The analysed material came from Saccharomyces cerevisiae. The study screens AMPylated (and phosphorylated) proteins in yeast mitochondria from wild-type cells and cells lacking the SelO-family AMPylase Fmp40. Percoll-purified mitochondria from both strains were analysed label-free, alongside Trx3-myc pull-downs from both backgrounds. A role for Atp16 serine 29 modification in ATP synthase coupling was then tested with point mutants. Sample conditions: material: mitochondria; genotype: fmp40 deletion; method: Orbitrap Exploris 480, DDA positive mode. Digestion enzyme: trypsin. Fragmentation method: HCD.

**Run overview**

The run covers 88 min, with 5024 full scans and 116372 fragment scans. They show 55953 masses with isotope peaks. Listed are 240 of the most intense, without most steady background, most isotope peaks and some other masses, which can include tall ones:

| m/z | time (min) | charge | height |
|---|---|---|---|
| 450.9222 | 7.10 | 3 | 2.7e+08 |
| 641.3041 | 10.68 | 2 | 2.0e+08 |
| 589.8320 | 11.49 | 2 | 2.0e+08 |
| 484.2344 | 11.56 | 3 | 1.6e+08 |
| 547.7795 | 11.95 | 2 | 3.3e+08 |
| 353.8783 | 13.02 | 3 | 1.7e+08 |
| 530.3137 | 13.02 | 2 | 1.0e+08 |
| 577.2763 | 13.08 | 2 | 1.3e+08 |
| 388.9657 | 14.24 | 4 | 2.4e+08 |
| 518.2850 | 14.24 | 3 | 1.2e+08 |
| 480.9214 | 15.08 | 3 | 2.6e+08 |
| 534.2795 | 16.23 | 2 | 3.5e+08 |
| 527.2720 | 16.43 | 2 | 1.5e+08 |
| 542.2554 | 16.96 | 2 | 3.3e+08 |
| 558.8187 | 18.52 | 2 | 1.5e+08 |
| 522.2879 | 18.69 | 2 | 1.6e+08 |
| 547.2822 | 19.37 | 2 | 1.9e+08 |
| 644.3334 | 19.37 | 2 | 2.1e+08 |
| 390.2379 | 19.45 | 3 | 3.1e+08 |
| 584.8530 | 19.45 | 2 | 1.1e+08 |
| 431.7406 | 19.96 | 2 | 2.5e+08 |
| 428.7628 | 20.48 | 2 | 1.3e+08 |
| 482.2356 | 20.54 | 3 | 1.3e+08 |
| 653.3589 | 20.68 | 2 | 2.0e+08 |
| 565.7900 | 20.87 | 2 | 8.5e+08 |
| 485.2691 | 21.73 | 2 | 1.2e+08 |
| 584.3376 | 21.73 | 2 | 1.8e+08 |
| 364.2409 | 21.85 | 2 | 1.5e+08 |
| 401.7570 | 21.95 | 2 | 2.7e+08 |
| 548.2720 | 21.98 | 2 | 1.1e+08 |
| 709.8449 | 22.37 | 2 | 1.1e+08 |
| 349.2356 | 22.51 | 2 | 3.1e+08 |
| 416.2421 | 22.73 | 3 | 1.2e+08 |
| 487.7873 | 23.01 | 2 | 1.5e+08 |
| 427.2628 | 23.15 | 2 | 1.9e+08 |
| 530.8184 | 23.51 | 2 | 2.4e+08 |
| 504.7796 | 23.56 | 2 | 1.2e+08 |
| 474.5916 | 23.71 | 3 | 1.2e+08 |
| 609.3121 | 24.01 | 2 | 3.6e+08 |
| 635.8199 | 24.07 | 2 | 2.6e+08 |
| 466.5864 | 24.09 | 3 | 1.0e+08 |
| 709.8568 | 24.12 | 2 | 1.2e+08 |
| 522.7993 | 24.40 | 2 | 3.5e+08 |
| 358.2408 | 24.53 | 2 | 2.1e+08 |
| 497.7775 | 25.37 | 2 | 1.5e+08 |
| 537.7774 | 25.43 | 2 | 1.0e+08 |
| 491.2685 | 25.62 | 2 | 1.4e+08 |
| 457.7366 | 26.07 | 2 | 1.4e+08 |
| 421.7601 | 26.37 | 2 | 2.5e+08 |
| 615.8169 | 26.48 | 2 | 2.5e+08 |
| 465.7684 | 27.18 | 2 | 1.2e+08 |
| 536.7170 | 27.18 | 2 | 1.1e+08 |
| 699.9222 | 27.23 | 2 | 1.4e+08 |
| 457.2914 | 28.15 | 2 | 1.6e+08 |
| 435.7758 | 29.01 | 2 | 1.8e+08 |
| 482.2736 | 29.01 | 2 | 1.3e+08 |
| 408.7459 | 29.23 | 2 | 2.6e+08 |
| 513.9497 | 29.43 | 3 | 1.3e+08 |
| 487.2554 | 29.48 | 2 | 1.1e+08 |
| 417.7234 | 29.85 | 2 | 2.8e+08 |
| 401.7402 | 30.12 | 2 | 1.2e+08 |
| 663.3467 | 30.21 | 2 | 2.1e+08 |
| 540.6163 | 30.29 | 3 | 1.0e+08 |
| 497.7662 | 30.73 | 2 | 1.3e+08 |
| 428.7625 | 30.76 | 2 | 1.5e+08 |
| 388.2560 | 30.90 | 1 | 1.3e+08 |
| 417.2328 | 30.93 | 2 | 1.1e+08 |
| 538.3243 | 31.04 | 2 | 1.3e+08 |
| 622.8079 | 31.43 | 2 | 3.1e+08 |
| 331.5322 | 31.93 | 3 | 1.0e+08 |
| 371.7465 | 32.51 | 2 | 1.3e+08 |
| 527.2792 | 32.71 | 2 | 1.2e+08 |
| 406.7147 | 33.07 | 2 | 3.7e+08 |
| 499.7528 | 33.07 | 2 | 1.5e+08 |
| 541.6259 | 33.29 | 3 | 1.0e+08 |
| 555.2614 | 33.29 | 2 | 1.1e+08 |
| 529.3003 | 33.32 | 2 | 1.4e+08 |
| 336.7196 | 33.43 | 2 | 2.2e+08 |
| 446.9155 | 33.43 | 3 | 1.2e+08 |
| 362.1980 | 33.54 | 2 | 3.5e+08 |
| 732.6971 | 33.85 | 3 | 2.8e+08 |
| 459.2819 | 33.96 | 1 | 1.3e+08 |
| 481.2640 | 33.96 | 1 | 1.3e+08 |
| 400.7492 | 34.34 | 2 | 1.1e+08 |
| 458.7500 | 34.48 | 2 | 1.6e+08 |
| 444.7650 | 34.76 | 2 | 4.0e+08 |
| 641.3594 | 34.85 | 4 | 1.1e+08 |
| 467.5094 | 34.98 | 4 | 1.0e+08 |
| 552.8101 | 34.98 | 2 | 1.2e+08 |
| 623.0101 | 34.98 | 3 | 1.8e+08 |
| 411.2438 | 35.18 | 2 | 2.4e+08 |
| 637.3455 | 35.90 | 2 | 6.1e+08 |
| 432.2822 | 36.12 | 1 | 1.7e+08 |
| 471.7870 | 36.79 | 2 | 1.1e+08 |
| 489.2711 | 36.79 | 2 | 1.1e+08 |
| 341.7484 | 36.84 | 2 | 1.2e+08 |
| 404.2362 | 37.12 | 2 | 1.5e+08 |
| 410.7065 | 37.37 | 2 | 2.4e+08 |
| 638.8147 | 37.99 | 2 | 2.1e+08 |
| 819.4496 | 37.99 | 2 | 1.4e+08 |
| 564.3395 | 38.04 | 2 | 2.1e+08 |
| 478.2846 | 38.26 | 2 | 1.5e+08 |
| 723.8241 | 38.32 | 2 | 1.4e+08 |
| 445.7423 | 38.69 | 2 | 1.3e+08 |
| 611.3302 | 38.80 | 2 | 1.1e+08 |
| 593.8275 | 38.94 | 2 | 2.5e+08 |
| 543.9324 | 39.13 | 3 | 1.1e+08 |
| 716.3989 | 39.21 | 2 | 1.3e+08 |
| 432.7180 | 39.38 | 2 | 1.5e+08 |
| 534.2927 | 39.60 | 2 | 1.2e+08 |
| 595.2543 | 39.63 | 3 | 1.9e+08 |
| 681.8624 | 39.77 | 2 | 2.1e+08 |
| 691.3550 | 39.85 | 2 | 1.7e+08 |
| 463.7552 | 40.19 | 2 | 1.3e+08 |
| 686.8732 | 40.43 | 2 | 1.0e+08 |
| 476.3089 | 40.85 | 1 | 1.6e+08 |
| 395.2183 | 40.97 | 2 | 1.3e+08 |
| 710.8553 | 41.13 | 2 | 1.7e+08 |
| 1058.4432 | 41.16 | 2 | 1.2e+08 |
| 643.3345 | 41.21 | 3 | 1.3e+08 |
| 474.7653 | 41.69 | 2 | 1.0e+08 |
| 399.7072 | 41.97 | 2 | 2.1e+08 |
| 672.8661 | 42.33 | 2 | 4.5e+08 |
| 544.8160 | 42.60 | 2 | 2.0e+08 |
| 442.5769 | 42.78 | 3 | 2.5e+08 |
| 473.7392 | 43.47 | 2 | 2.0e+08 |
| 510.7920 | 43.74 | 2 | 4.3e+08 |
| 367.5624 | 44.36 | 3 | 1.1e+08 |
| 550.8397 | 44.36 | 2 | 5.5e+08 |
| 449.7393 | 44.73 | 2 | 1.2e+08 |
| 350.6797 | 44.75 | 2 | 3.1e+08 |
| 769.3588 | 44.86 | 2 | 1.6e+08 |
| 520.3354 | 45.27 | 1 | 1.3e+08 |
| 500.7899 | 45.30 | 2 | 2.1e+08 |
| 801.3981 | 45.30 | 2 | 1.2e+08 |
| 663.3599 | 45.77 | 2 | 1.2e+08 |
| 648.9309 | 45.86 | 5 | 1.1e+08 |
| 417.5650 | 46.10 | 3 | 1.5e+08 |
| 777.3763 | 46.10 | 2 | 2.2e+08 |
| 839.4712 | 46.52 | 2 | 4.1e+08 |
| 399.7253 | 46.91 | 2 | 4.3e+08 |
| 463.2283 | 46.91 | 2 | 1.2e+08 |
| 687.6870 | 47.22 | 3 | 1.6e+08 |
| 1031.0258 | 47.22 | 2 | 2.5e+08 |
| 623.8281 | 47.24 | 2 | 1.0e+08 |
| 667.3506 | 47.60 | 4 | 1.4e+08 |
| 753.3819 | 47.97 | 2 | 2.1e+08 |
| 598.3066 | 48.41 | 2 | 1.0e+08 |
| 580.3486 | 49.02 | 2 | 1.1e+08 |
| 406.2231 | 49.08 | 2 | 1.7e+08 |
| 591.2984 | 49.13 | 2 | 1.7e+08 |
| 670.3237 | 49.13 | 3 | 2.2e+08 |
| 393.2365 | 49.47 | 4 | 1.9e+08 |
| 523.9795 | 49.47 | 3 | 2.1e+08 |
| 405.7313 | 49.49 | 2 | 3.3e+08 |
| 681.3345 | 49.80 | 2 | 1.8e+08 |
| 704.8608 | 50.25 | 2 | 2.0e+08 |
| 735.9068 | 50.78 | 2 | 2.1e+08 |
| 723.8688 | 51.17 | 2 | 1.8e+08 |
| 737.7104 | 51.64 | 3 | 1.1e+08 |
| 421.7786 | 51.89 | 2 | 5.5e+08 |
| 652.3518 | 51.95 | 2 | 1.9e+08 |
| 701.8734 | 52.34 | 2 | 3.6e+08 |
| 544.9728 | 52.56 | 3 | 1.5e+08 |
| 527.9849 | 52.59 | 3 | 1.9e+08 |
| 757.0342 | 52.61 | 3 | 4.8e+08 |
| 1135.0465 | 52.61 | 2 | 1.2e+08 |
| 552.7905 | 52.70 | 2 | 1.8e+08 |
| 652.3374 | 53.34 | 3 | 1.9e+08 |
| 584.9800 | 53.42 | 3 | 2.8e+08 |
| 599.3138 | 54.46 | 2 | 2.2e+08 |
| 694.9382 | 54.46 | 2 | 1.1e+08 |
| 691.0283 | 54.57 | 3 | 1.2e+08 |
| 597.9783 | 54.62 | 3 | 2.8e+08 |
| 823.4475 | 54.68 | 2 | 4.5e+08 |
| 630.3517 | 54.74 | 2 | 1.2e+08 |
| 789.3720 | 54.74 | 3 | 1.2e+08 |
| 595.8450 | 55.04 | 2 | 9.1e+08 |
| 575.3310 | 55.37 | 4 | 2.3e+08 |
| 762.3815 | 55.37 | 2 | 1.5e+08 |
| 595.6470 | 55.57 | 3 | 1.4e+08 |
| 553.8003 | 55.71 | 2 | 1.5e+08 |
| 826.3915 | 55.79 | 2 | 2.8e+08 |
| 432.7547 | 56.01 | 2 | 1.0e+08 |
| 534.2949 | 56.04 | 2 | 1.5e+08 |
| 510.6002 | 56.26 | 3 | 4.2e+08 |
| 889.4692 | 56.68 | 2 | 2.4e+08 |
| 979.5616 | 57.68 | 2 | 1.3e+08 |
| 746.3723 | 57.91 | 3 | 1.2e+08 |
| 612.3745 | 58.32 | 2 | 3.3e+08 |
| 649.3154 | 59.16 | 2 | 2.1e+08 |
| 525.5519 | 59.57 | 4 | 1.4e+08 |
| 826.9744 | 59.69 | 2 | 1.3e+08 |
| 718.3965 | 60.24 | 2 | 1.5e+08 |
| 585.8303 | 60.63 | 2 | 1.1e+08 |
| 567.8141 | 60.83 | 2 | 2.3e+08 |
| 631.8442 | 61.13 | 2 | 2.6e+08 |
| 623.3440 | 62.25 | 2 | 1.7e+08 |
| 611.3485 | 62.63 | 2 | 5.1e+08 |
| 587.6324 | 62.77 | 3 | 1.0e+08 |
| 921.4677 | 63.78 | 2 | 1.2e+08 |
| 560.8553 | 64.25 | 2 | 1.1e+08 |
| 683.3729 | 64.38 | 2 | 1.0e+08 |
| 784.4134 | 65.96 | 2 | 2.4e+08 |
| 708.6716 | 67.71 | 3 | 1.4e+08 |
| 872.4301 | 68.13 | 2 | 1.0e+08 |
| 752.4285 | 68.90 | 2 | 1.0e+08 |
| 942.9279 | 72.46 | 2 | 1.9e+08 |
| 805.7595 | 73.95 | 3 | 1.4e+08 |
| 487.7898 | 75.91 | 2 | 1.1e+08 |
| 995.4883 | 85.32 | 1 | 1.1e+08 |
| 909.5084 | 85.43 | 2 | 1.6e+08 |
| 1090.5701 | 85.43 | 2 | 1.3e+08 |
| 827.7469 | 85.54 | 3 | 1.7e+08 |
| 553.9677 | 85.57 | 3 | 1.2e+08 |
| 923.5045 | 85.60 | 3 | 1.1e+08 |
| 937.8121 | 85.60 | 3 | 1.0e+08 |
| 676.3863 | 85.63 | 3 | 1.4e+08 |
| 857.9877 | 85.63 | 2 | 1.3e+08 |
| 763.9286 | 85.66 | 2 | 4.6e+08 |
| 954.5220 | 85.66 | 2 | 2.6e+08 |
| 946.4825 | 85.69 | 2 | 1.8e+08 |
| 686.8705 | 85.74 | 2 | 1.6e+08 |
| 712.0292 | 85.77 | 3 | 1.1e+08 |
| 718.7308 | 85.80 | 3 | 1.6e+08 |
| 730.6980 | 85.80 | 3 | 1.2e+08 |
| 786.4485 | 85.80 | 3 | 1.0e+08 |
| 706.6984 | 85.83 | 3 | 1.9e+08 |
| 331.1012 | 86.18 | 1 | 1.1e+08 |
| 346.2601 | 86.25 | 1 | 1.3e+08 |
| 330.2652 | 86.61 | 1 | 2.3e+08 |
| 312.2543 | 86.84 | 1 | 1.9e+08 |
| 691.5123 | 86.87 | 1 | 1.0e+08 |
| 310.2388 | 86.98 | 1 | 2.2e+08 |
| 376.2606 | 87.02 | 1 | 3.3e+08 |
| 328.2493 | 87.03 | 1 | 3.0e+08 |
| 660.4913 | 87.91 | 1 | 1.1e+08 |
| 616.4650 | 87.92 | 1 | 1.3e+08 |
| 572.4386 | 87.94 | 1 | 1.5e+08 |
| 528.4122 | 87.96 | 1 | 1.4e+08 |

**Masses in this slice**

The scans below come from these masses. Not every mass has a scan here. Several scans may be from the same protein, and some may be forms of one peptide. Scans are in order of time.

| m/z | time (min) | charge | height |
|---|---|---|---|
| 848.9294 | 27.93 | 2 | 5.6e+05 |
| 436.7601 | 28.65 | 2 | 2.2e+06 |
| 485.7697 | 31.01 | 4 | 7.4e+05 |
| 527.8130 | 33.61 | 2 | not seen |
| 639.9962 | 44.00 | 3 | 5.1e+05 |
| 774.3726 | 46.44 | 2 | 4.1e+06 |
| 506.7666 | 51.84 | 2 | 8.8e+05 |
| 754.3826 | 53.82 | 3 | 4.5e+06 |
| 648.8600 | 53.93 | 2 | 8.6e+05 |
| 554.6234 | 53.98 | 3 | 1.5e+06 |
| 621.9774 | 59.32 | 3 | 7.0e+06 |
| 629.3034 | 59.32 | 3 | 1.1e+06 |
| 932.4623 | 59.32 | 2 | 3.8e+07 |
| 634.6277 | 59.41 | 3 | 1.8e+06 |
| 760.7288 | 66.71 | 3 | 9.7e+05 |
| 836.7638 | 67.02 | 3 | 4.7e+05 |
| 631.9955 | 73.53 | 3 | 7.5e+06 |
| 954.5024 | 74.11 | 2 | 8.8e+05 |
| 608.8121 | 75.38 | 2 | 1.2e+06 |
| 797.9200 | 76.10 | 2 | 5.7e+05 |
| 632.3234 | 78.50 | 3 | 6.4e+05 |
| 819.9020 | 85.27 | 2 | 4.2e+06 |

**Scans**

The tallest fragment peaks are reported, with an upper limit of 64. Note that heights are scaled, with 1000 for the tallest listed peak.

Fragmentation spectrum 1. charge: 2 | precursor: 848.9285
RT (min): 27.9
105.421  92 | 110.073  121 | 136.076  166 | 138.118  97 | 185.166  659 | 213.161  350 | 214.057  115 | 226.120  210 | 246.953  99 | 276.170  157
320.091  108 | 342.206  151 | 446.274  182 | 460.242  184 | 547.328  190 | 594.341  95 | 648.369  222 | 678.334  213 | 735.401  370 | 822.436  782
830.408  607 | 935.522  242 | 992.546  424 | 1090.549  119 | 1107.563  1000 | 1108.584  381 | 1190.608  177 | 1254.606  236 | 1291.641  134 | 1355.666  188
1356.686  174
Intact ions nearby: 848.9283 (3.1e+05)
Putative peptide: VIETM(ox)N(deam)GLSSTTAVTR
Reliability: secure
Fragment matches: y2 = 276.170; y4 = 446.274; y5 = 547.328; y6 = 648.369; y7 = 735.401; y8 = 822.436; y9 = 935.522; y10 = 992.546; y11 = 1107.563; y12 = 1254.606; y13 = 1355.666; y13²⁺ = 678.334; b2 = 213.161; b3 = 342.206; y11-NH3 = 1090.549; y12-CH4SO = 1190.608; a2 = 185.166; M(ox)N(deam)G internal = 320.091

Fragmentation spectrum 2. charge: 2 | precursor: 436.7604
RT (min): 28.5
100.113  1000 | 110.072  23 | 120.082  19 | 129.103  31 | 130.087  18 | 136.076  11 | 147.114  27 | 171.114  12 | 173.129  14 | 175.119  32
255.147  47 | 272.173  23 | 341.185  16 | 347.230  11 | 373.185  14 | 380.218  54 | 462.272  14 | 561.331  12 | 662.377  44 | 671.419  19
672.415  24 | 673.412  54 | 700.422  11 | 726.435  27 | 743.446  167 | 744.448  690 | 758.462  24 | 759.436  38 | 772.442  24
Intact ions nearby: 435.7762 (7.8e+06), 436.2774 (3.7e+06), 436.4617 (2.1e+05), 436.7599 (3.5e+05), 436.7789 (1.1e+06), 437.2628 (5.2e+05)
Putative peptide: LPTDVSLK
Reliability: probable
Fragment matches: y1 = 147.114; y3 = 347.230; y5 = 561.331; y6 = 662.377; y7 = 759.436; y7²⁺ = 380.218; y1-H2O = 129.103; y1-NH3 = 130.087

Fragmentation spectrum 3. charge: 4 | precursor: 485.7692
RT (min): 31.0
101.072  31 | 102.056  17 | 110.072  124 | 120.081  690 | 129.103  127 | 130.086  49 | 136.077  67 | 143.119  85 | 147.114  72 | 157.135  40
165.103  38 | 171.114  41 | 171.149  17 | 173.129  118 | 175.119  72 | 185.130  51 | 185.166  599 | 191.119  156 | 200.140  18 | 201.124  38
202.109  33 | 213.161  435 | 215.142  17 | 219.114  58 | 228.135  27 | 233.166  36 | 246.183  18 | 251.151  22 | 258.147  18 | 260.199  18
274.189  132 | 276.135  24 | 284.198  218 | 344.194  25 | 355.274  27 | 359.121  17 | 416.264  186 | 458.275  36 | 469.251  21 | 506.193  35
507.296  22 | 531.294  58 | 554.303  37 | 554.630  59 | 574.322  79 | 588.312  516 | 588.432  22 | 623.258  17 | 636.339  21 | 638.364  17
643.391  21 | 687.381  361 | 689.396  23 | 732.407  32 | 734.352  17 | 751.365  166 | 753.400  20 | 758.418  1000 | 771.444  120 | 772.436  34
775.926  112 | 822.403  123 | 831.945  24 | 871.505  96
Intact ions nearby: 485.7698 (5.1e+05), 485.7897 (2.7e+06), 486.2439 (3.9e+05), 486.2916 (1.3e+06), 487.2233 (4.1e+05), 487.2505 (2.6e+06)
Putative peptide: IFQSSTKPLWWRHPR with an M+1 precursor
Reliability: favoured
Fragment matches: y1 = 175.119; y6²⁺ = 469.251; y8²⁺ = 574.322; y9²⁺ = 638.364; y11²⁺ = 732.407; y12²⁺ = 775.926; a2 = 233.166; immonium Q = 101.072; immonium H = 110.072; immonium F = 120.081

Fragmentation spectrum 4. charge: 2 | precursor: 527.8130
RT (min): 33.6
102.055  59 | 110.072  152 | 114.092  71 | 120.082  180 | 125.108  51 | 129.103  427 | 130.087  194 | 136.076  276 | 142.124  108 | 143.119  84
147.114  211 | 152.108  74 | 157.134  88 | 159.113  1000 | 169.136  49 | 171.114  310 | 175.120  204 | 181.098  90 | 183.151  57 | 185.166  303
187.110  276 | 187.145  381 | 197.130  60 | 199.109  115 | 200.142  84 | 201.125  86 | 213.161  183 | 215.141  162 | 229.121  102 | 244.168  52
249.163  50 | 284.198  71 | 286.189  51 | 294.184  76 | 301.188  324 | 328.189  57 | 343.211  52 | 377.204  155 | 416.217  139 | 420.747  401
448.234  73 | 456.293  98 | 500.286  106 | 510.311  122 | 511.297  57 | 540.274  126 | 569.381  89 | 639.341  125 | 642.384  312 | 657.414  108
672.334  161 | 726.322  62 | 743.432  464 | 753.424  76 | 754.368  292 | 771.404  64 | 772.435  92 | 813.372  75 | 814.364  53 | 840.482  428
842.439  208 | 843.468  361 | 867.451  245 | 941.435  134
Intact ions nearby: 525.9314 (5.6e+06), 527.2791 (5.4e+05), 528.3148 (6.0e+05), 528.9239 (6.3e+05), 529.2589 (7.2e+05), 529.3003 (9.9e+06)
Putative peptide: LTPTIIDGPK
Reliability: secure
Fragment matches: y1 = 147.114; y2 = 244.168; y3 = 301.188; y4 = 416.217; y6 = 642.384; y7 = 743.432; y8 = 840.482; y8²⁺ = 420.747; b2 = 215.141; y1-H2O = 129.103; y1-NH3 = 130.087; y5-H2O = 511.297; b2-H2O = 197.130; b3-H2O = 294.184; a2 = 187.145; a3 = 284.198
Likely also present: SVIDVYTEK, charge 2, m/z 527.28; its peaks: b2 = 187.110; y3 = 377.204; y5 = 639.341; y6 = 754.368; y7 = 867.451

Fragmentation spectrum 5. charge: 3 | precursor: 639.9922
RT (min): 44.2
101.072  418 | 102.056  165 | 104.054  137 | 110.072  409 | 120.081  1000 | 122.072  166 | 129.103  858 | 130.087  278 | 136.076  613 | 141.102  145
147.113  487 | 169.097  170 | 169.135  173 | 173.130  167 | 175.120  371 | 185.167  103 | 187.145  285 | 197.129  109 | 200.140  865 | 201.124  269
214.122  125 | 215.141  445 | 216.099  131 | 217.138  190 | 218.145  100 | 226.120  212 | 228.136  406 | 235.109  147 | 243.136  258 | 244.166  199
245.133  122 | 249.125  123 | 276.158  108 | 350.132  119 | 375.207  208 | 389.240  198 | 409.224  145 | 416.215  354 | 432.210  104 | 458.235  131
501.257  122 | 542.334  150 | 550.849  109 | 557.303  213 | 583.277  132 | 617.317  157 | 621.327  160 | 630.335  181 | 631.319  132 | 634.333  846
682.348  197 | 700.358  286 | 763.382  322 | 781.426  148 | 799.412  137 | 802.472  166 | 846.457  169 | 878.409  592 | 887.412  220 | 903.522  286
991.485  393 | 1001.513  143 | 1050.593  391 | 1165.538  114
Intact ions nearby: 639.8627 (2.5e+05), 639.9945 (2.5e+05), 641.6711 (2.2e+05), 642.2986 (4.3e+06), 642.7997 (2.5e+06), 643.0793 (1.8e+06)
Putative peptide: EIKDDVVQLDEPQFSR
Reliability: secure
Fragment matches: y1 = 175.120; y3 = 409.224; y5 = 634.333; y6 = 763.382; y7 = 878.409; y8 = 991.485; b2 = 243.136; b6 = 700.358; b7 = 799.412; y5-NH3 = 617.317; b5-H2O = 583.277; b6-H2O = 682.348; b7-H2O = 781.426; a1 = 102.056; a2 = 215.141; immonium Q = 101.072; immonium F = 120.081

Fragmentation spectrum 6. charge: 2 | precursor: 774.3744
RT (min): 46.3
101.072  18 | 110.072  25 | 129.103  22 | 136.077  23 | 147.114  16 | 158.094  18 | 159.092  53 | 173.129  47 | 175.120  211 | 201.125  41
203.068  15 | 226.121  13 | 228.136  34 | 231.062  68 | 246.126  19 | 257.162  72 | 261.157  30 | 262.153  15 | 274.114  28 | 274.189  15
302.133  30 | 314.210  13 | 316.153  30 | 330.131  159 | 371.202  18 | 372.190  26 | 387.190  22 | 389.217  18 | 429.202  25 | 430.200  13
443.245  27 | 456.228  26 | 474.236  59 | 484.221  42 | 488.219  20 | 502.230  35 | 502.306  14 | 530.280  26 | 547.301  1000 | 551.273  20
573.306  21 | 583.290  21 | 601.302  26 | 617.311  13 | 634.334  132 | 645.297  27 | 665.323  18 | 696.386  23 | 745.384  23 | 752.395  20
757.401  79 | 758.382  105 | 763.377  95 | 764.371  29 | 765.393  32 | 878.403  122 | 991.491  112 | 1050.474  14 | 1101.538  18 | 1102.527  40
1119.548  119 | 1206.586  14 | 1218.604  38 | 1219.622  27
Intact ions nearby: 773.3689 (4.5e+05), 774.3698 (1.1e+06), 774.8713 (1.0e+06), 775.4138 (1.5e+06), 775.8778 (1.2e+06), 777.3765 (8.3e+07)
Relative to scan 5, this peptide measures about 370.22 Da lighter. Recurring here: that scan's y1, y5, y6, y7 and y8. Shifted by that mass: scan 5's b6 to 330.131 (b3 here), b7 to 429.202 (b4 here).
Putative peptide: DDVVQLDEPQFSR
Reliability: secure
Fragment matches: y1 = 175.120; y2 = 262.153; y5 = 634.334; y6 = 763.377; y7 = 878.403; y8 = 991.491; y9 = 1119.548; b2 = 231.062; b3 = 330.131; b4 = 429.202; y1-NH3 = 158.094; y5-NH3 = 617.311; y9-H2O = 1101.538; y9-NH3 = 1102.527; y9-H2O²⁺ = 551.273; y10-NH3²⁺ = 601.302; a2 = 203.068; a3 = 302.133; EPQF internal = 502.230; immonium Q = 101.072

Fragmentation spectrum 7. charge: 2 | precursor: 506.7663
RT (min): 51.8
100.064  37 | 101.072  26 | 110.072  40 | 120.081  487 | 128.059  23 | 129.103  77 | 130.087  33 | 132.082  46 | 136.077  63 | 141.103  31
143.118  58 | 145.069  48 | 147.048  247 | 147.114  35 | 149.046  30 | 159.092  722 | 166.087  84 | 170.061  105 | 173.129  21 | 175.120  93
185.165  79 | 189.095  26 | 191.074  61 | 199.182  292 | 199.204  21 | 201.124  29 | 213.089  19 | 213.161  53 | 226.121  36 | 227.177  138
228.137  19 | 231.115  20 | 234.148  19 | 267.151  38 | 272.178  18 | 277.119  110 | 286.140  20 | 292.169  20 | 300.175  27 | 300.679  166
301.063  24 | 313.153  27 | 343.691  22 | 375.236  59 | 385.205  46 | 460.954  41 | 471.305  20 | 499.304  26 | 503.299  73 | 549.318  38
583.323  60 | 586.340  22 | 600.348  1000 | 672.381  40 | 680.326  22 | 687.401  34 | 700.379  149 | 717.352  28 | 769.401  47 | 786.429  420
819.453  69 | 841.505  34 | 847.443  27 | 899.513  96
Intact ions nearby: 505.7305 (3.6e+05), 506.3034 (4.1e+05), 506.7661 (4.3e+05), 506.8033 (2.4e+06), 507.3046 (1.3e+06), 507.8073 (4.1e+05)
Putative peptide: RQTISNFF
Reliability: outside chance
Fragment matches: y1 = 166.087; y2 = 313.153; b4 = 499.304; b5 = 586.340; b6 = 700.379; b7 = 847.443; a4 = 471.305; a6 = 672.381; a7 = 819.453; immonium Q = 101.072; immonium F = 120.081

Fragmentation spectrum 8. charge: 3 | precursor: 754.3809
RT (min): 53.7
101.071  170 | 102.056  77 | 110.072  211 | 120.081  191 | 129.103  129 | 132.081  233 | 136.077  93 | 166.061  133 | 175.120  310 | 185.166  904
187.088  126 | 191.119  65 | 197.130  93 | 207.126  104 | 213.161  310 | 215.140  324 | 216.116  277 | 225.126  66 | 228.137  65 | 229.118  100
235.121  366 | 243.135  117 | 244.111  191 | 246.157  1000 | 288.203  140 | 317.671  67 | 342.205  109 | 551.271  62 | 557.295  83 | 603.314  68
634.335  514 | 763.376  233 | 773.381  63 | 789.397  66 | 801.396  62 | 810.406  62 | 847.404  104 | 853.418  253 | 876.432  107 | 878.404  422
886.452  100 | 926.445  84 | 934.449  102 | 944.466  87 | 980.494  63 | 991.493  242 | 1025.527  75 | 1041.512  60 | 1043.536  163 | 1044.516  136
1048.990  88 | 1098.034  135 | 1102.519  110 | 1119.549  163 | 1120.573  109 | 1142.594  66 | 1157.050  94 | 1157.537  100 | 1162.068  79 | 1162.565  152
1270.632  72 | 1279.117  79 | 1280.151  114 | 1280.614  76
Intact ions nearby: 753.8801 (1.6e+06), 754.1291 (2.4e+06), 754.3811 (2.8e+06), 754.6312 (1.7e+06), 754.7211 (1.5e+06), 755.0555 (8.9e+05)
Relative to scan 5, this peptide measures about 343.17 Da heavier. Shared peaks include that scan's b2, y1, y5, y6, y7 and y8. Moved by the same mass: that scan's b6 to 1043.536 (b9 here), b7 to 1142.594 (b10 here).
Putative peptide: ELTEIKDDVVQLDEPQFSR
Reliability: secure
Fragment matches: y1 = 175.120; y5 = 634.335; y5²⁺ = 317.671; y6 = 763.376; y7 = 878.404; y8 = 991.493; y9 = 1119.549; b2 = 243.135; b8 = 944.466; b9 = 1043.536; b10 = 1142.594; y9-NH3 = 1102.519; y9-H2O²⁺ = 551.271; y15-NH3²⁺ = 886.452; b2-H2O = 225.126; b8-H2O = 926.445; b9-H2O = 1025.527; a1 = 102.056; a2 = 215.140; immonium Q = 101.071; immonium F = 120.081

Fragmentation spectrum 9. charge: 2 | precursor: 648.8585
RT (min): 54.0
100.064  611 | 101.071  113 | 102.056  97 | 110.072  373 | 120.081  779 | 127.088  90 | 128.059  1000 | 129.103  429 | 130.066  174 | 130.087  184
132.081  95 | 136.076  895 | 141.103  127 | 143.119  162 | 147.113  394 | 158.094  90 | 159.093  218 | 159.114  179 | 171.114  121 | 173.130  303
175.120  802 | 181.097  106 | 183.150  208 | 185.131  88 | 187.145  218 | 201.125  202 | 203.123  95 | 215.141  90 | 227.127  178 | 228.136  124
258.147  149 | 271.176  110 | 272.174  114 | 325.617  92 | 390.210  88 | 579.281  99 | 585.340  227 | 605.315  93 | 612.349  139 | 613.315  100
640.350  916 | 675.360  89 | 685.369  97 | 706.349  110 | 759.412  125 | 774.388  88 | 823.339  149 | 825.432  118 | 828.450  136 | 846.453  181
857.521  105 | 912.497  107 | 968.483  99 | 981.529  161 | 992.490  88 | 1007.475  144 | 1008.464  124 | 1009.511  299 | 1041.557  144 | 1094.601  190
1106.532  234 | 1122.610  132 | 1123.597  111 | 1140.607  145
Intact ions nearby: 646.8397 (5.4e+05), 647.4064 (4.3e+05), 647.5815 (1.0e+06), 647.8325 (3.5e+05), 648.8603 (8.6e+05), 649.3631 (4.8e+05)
Putative peptide: RVENLFSYIR
Reliability: secure
Fragment matches: y1 = 175.120; y5 = 685.369; y7 = 912.497; y9 = 1140.607; b5 = 612.349; b6 = 759.412; b7 = 846.453; b8 = 1009.511; b9 = 1122.610; y1-NH3 = 158.094; y2-NH3 = 271.176; y9-NH3 = 1123.597; b7-H2O = 828.450; b8-NH3 = 992.490; a9 = 1094.601; parent-NH3²⁺ = 640.350; immonium E = 102.056; immonium F = 120.081; immonium Y = 136.076

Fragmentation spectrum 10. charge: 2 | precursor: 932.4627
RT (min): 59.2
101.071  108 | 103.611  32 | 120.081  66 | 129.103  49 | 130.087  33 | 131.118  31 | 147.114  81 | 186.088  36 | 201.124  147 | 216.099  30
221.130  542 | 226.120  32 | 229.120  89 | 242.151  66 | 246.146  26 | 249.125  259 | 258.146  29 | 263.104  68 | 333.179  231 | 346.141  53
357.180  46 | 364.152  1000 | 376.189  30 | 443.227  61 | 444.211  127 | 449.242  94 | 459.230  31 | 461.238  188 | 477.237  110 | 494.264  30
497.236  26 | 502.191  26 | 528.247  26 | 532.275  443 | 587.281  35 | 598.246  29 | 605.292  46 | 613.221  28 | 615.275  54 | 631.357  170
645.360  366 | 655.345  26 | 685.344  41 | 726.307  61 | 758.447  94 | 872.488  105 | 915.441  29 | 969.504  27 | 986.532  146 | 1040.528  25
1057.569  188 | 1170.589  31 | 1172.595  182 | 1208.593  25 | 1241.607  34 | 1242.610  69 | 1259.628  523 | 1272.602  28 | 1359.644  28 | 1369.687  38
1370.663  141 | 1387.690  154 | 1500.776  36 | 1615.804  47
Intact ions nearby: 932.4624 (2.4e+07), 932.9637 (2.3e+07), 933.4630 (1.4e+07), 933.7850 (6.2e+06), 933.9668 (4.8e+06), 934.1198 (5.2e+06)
Putative peptide: TFDLQSDANNILAQGEK
Reliability: secure
Fragment matches: y1 = 147.114; y3 = 333.179; y4 = 461.238; y5 = 532.275; y6 = 645.360; y7 = 758.447; y8 = 872.488; y9 = 986.532; y10 = 1057.569; y11 = 1172.595; y12 = 1259.628; y13 = 1387.690; y14 = 1500.776; y15 = 1615.804; b2 = 249.125; b3 = 364.152; b4 = 477.237; b5 = 605.292; y1-H2O = 129.103; y1-NH3 = 130.087; y2-H2O = 258.146; y4-H2O = 443.227; y4-NH3 = 444.211; y9-NH3 = 969.504; y12-H2O = 1241.607; y12-NH3 = 1242.610; y13-H2O = 1369.687; y13-NH3 = 1370.663; y13-H2O²⁺ = 685.344; b3-H2O = 346.141; b4-H2O = 459.230; b5-H2O = 587.281; a2 = 221.130; a4 = 449.242; AN internal = 186.088; DL-CO internal = 201.124; QS internal = 216.099; DL internal = 229.120; LQ internal = 242.151; FD internal = 263.104; DLQ internal = 357.180; FDL internal = 376.189; immonium Q = 101.071; immonium F = 120.081

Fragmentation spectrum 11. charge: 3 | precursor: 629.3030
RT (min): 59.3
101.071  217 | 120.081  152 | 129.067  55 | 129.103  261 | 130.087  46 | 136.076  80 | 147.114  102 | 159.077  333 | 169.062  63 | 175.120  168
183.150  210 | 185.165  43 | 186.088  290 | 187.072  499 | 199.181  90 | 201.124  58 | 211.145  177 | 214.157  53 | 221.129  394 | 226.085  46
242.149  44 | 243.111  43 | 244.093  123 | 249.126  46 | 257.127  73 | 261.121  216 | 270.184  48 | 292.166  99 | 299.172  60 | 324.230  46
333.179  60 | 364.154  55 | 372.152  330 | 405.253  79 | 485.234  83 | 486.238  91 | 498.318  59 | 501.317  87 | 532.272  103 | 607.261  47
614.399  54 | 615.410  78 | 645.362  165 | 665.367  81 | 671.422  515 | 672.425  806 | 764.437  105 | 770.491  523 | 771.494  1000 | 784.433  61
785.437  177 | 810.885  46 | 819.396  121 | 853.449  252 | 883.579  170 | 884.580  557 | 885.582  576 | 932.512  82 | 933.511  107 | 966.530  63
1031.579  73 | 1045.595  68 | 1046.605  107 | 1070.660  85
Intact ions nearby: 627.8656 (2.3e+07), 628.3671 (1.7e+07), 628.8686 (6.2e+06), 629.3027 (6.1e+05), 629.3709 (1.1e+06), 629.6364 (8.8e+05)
Putative peptide: TFDLQSDANNILAQGEK + a sodium ion in place of a proton (+21.982 Da) (site open)
Reliability: uncertain
Fragment matches: y1 = 147.114; y3 = 333.179; y5 = 532.272; y6 = 645.362; y15²⁺ = 819.396; b2 = 249.126; b3 = 364.154; y1-H2O = 129.103; y1-NH3 = 130.087; y15-NH3²⁺ = 810.885; a2 = 221.129; immonium Q = 101.071; immonium F = 120.081

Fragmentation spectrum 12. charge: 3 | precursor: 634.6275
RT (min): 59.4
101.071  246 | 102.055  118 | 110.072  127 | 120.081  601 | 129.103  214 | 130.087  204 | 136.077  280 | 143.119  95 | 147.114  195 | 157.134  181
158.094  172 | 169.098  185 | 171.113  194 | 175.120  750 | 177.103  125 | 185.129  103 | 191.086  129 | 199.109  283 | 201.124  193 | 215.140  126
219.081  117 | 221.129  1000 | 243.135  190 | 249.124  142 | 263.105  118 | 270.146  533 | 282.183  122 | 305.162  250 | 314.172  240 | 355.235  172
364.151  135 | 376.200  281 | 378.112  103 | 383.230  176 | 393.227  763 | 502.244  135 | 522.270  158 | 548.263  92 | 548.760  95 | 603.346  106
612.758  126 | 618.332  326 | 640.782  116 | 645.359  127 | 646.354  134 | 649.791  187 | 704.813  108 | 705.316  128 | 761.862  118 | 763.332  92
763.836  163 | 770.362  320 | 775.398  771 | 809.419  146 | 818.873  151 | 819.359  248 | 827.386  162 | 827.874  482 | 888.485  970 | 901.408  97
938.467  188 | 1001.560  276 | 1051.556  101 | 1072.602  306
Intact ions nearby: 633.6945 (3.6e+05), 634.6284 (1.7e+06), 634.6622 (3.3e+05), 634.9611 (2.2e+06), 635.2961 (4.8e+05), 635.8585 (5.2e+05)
Putative peptide: TFDLQSDANNILAQGEK + a calcium ion in place of two protons (+37.947 Da) (site open)
Reliability: uncertain
Fragment matches: y1 = 147.114; y6 = 645.359; b2 = 249.124; b3 = 364.151; y1-H2O = 129.103; y1-NH3 = 130.087; y12-NH3²⁺ = 640.782; y13-NH3²⁺ = 704.813; a2 = 221.129; immonium Q = 101.071; immonium E = 102.055; immonium F = 120.081; y13-NH3²⁺+i = 705.316

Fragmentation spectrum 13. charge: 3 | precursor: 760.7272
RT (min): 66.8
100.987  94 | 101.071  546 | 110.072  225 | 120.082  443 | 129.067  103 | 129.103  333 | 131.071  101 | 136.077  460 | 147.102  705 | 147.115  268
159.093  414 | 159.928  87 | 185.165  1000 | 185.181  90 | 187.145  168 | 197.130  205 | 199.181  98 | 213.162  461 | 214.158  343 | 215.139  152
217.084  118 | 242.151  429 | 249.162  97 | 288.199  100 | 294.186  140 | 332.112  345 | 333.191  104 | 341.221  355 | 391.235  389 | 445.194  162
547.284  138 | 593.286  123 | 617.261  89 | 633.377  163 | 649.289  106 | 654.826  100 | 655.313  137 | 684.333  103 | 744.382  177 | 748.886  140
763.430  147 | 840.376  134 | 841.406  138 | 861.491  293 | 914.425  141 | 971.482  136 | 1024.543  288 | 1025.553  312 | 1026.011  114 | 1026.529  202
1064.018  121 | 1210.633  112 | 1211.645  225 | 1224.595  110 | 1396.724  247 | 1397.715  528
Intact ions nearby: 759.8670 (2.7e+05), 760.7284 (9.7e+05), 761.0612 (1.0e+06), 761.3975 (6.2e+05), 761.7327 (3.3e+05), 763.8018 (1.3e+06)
Putative peptide: VLQITDDVGEWYVENKPFK
Reliability: secure
Fragment matches: y1 = 147.115; y2 = 294.186; y3 = 391.235; y5 = 633.377; y7 = 861.491; y8 = 1024.543; y9 = 1210.633; y11 = 1396.724; b2 = 213.162; b3 = 341.221; y1-H2O = 129.103; y17-NH3²⁺ = 1026.011; a2 = 185.165; TDD internal = 332.112; ITDD internal = 445.194; immonium Q = 101.071; immonium F = 120.082; immonium Y = 136.077; immonium W = 159.093; y8+i = 1025.553

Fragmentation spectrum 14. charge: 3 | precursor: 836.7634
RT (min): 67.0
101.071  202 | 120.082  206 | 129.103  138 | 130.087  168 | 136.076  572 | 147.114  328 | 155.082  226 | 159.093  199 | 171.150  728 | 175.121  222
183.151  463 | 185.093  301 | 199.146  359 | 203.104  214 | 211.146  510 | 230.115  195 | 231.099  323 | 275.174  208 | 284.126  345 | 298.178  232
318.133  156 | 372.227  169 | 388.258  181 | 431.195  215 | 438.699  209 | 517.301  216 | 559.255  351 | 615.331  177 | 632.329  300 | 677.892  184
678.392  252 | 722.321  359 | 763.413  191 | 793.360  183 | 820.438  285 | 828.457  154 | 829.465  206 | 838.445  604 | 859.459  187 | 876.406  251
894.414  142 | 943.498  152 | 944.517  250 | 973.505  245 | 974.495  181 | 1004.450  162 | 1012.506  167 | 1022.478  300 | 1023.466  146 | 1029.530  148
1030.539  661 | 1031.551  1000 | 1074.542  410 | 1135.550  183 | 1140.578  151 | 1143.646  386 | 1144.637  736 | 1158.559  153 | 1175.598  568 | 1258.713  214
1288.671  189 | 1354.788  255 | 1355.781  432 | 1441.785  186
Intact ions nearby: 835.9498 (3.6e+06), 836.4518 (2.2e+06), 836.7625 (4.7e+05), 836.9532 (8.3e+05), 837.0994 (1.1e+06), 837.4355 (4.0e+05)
Putative peptide: VVPGEFQYATQITTNNLDELQK
Reliability: secure
Fragment matches: y1 = 147.114; y2 = 275.174; y3 = 388.258; y4 = 517.301; y5 = 632.329; y7 = 859.459; y8 = 973.505; y9 = 1074.542; y10 = 1175.598; y11 = 1288.671; b2 = 199.146; y1-H2O = 129.103; y1-NH3 = 130.087; y10-NH3 = 1158.559; a2 = 171.150; PGE internal = 284.126; PGEF internal = 431.195; PGEFQ internal = 559.255; PGEFQY internal = 722.321; immonium Q = 101.071; immonium F = 120.082; immonium Y = 136.076

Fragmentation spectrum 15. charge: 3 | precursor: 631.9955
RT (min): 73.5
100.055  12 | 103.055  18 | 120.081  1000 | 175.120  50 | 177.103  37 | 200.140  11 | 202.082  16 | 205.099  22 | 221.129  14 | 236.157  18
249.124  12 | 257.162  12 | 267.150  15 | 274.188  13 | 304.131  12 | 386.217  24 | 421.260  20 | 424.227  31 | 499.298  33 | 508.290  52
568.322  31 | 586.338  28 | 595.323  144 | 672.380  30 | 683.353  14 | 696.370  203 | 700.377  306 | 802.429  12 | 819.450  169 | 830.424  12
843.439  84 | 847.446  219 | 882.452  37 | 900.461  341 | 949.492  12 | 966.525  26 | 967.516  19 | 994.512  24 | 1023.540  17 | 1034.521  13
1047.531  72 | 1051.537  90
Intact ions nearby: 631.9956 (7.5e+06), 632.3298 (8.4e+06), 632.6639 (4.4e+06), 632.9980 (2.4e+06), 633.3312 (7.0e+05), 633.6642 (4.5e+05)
Putative peptide: RQTISNFFGFTSSFVR
Reliability: secure
Fragment matches: y1 = 175.120; y2 = 274.188; y3 = 421.260; y4 = 508.290; y5 = 595.323; y6 = 696.370; y7 = 843.439; y8 = 900.461; y9 = 1047.531; b3 = 386.217; b4 = 499.298; b5 = 586.338; b6 = 700.377; b7 = 847.446; b7²⁺ = 424.227; b8 = 994.512; b9 = 1051.537; y2-NH3 = 257.162; y8-H2O = 882.452; b5-H2O = 568.322; b6-NH3 = 683.353; b7-NH3 = 830.424; a6 = 672.380; a7 = 819.450; a8 = 966.525; a9 = 1023.540; FG-CO internal = 177.103; SN internal = 202.082; FG internal = 205.099; FT-CO internal = 221.129; FT internal = 249.124; immonium F = 120.081

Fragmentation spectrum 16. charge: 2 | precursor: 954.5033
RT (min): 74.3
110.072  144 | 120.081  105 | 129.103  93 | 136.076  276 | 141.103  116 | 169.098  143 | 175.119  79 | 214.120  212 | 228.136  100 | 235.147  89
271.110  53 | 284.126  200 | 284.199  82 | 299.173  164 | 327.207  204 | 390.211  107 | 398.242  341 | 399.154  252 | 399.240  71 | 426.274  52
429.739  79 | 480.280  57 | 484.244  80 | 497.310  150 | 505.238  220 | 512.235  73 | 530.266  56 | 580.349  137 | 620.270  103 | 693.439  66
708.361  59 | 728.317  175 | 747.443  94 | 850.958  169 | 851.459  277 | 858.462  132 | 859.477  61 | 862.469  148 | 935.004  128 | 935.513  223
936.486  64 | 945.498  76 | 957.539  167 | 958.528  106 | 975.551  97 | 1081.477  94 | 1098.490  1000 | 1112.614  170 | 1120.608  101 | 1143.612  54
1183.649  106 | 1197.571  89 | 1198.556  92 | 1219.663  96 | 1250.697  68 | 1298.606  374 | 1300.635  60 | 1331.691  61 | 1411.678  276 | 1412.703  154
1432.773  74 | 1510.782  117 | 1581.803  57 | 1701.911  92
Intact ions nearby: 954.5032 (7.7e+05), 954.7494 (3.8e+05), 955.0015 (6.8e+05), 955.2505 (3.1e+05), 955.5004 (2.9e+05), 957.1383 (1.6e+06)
Putative peptide: VNLAVITVPAYFNDSQR with an M+1 precursor
Reliability: uncertain
Lower-ranked matches: VLNVFNKYVDDPTVER, outside chance
Fragment matches, taking the likeliest candidate: y1 = 175.119; y3 = 390.211; y4 = 505.238; b2 = 214.120; b3 = 327.207; b4 = 398.242; b5 = 497.310; b5-NH3 = 480.280; b7-H2O = 693.439; parent-NH3²⁺ = 945.498; LAV internal = 284.199; NLA internal = 299.173; immonium F = 120.081; immonium Y = 136.076

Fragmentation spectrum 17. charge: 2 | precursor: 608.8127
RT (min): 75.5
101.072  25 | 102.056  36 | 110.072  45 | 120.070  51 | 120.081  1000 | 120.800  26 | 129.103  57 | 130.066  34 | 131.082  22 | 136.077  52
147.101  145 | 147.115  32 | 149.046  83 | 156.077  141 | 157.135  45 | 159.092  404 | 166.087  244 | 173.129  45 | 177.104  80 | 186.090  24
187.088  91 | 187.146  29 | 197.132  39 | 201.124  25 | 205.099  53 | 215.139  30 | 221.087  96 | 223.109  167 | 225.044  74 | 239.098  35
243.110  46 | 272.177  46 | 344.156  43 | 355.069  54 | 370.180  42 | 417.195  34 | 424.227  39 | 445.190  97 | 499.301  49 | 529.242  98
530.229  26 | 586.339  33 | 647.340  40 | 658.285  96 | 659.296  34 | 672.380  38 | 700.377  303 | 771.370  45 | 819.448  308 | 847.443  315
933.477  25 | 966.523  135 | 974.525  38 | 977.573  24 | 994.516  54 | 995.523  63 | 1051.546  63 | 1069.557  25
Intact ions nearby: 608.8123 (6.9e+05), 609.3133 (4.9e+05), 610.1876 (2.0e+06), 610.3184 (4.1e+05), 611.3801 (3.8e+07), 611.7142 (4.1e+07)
Against scan 15, this peptide measures about 677.35 Da lighter. Shared peaks include that scan's b4, b5, b6, b7, b7²⁺, b8 and b9. Shifted by that mass: that scan's y7 to 166.087 (y1 here), y8 to 223.109 (y2 here), y9 to 370.180 (y3 here).
Putative peptide: RQTISNFFGF
Reliability: secure
Fragment matches: y1 = 166.087; y2 = 223.109; y3 = 370.180; b4 = 499.301; b5 = 586.339; b6 = 700.377; b7 = 847.443; b7²⁺ = 424.227; b8 = 994.516; b9 = 1051.546; y2-H2O = 205.099; a6 = 672.380; a7 = 819.448; a8 = 966.523; IS-CO internal = 173.129; TI-CO internal = 187.146; TI-H2O internal = 197.132; IS internal = 201.124; TI internal = 215.139; immonium Q = 101.072; immonium F = 120.081; b8+i = 995.523

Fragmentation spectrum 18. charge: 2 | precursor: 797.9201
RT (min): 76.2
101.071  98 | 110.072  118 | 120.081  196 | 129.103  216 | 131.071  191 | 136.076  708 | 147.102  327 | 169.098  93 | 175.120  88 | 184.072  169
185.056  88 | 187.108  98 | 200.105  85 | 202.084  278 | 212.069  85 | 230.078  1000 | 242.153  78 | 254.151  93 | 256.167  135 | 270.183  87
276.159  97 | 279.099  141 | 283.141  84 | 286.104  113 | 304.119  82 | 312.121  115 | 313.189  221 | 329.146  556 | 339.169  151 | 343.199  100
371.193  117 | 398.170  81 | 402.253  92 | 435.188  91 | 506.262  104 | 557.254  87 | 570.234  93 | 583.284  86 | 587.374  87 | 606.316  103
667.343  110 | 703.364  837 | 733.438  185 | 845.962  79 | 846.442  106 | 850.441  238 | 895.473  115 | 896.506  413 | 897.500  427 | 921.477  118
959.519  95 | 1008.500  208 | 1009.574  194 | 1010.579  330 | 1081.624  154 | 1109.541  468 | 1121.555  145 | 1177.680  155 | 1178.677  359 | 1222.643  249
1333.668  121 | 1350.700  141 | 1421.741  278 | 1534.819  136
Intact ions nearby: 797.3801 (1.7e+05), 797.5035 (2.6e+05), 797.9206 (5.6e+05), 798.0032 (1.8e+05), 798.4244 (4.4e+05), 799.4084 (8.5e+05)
Putative peptide: TSDNPALYFALLNR
Reliability: secure
Fragment matches: y1 = 175.120; y3 = 402.253; y6 = 733.438; y7 = 896.506; y8 = 1009.574; y10 = 1177.680; b3 = 304.119; b3-H2O = 286.104; immonium F = 120.081; immonium Y = 136.076

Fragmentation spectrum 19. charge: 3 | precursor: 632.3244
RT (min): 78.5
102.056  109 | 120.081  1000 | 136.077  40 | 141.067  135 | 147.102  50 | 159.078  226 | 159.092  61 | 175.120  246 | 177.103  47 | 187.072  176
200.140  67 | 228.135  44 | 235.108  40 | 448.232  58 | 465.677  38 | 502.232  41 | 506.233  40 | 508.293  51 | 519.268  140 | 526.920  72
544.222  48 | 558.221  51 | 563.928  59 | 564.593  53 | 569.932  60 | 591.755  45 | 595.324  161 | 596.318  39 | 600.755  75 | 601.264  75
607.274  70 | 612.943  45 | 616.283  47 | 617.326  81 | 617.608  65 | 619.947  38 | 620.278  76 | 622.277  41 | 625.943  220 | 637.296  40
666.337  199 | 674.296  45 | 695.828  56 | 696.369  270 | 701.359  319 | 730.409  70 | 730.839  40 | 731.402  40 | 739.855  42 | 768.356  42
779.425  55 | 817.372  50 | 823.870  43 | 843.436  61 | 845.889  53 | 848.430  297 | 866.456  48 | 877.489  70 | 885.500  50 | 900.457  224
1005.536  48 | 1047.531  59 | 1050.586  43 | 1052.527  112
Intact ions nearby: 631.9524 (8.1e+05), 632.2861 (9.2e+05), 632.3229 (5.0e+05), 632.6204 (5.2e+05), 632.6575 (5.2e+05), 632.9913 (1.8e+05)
Against scan 15, this peptide measures about 0.99 Da heavier. Shared peaks include that scan's y1, y4, y5, y6, y7, y8 and y9. Moved by the same mass: that scan's b6 to 701.359, b7 to 848.430, b9 to 1052.527.
Putative peptide: RQTISN(deam)FFGFTSSFVR
Reliability: probable
Lower-ranked matches: RQ(deam)TISNFFGFTSSFVR, outside chance
Fragment matches, taking the likeliest candidate: y1 = 175.120; y4 = 508.293; y5 = 595.324; y6 = 696.369; y7 = 843.436; y8 = 900.457; y9 = 1047.531; b6 = 701.359; b7 = 848.430; b9 = 1052.527; SF internal = 235.108; immonium F = 120.081

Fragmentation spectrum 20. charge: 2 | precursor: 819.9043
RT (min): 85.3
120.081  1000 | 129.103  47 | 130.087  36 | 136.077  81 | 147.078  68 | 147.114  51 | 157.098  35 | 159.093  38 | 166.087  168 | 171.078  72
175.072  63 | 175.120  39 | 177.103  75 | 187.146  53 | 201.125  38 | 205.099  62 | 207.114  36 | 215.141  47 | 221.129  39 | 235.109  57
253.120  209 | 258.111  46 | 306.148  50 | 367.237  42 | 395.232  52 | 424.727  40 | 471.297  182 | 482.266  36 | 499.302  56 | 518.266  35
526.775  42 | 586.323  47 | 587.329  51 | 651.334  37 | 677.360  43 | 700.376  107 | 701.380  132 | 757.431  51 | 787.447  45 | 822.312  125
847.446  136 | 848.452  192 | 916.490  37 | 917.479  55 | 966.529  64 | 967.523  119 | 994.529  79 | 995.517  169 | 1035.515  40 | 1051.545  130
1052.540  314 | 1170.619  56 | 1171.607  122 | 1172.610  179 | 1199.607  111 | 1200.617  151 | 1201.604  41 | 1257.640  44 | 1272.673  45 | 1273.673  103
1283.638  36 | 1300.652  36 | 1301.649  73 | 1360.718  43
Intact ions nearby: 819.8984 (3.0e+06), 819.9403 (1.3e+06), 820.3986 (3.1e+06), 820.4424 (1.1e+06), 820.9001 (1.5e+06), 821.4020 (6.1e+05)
Against scan 15, this peptide measures about 255.17 Da lighter. Recurring here: scan 15's b4, b6, b7, b8 and b9. Moved by the same mass: scan 15's y3 to 166.087 (y1 here), y4 to 253.120 (y2 here).
Putative peptide: RQTISNFFGFTSSF
Reliability: secure
Fragment matches: y1 = 166.087; y2 = 253.120; b4 = 499.302; b5 = 586.323; b6 = 700.376; b7 = 847.446; b8 = 994.529; b9 = 1051.545; y2-H2O = 235.109; b4-NH3 = 482.266; GFT internal = 306.148; immonium F = 120.081

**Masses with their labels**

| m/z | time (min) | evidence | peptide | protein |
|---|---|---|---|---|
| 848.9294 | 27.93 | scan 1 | VIETM(ox)N(deam)GLSSTTAVTR | MNE1 |
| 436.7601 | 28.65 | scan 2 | LPTDVSLK | MNE1 |
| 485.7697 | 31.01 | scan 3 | IFQSSTKPLWWRHPR with an M+1 precursor (uncertain) | COX7, if the peptide is right |
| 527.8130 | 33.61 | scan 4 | LTPTIIDGPK | CDC9 |
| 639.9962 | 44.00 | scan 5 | EIKDDVVQLDEPQFSR | TOM22 |
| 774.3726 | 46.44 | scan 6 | DDVVQLDEPQFSR | TOM22 |
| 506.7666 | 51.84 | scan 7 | RQTISNFF (only a guess) | TOM22, if the peptide is right |
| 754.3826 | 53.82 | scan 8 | ELTEIKDDVVQLDEPQFSR | TOM22 |
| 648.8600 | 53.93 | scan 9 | RVENLFSYIR | MNE1 |
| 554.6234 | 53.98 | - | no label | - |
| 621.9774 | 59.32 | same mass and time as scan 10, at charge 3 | TFDLQSDANNILAQGEK | TOM22 |
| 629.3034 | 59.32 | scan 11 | TFDLQSDANNILAQGEK with a sodium ion in place of a proton (+21.982 Da); the site is not settled (only a guess) | TOM22, if the peptide is right |
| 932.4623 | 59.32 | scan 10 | TFDLQSDANNILAQGEK | TOM22 |
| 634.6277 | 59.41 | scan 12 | TFDLQSDANNILAQGEK with a calcium ion in place of two protons (+37.947 Da); the site is not settled (only a guess) | TOM22, if the peptide is right |
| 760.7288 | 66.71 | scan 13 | VLQITDDVGEWYVENKPFK | MNE1 |
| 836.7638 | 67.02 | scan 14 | VVPGEFQYATQITTNNLDELQK | CDC9 |
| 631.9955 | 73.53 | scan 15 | RQTISNFFGFTSSFVR | TOM22 |
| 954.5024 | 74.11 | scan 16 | VNLAVITVPAYFNDSQR with an M+1 precursor (only a guess) | SSQ1, if the peptide is right |
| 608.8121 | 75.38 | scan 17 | RQTISNFFGF | TOM22 |
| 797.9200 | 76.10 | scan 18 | TSDNPALYFALLNR | MNE1 |
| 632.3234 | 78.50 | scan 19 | RQTISN(deam)FFGFTSSFVR (site uncertain) | TOM22 |
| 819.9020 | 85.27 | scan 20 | RQTISNFFGFTSSF | TOM22 |

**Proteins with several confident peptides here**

- Scans 1, 2, 9, 13 and 18: 5 peptides of Protein MNE1 (MNE1, P24720). These scans cover residues 88-101, 316-331, 338-345, 562-580 and 647-656 of its 663 residues.
- Scans 4 and 14: 2 peptides of DNA ligase 1 (CDC9, P04819). These scans cover residues 539-560 and 664-673 of its 755 residues.
- Scans 5, 6, 8, 10, 15, 17, 19 and 20: 7 peptides of Mitochondrial import receptor subunit TOM22 (TOM22, P49334). These scans cover residues 3-21, 74-89 and 129-145 of its 152 residues. Scans 7, 11 and 12 may belong here too.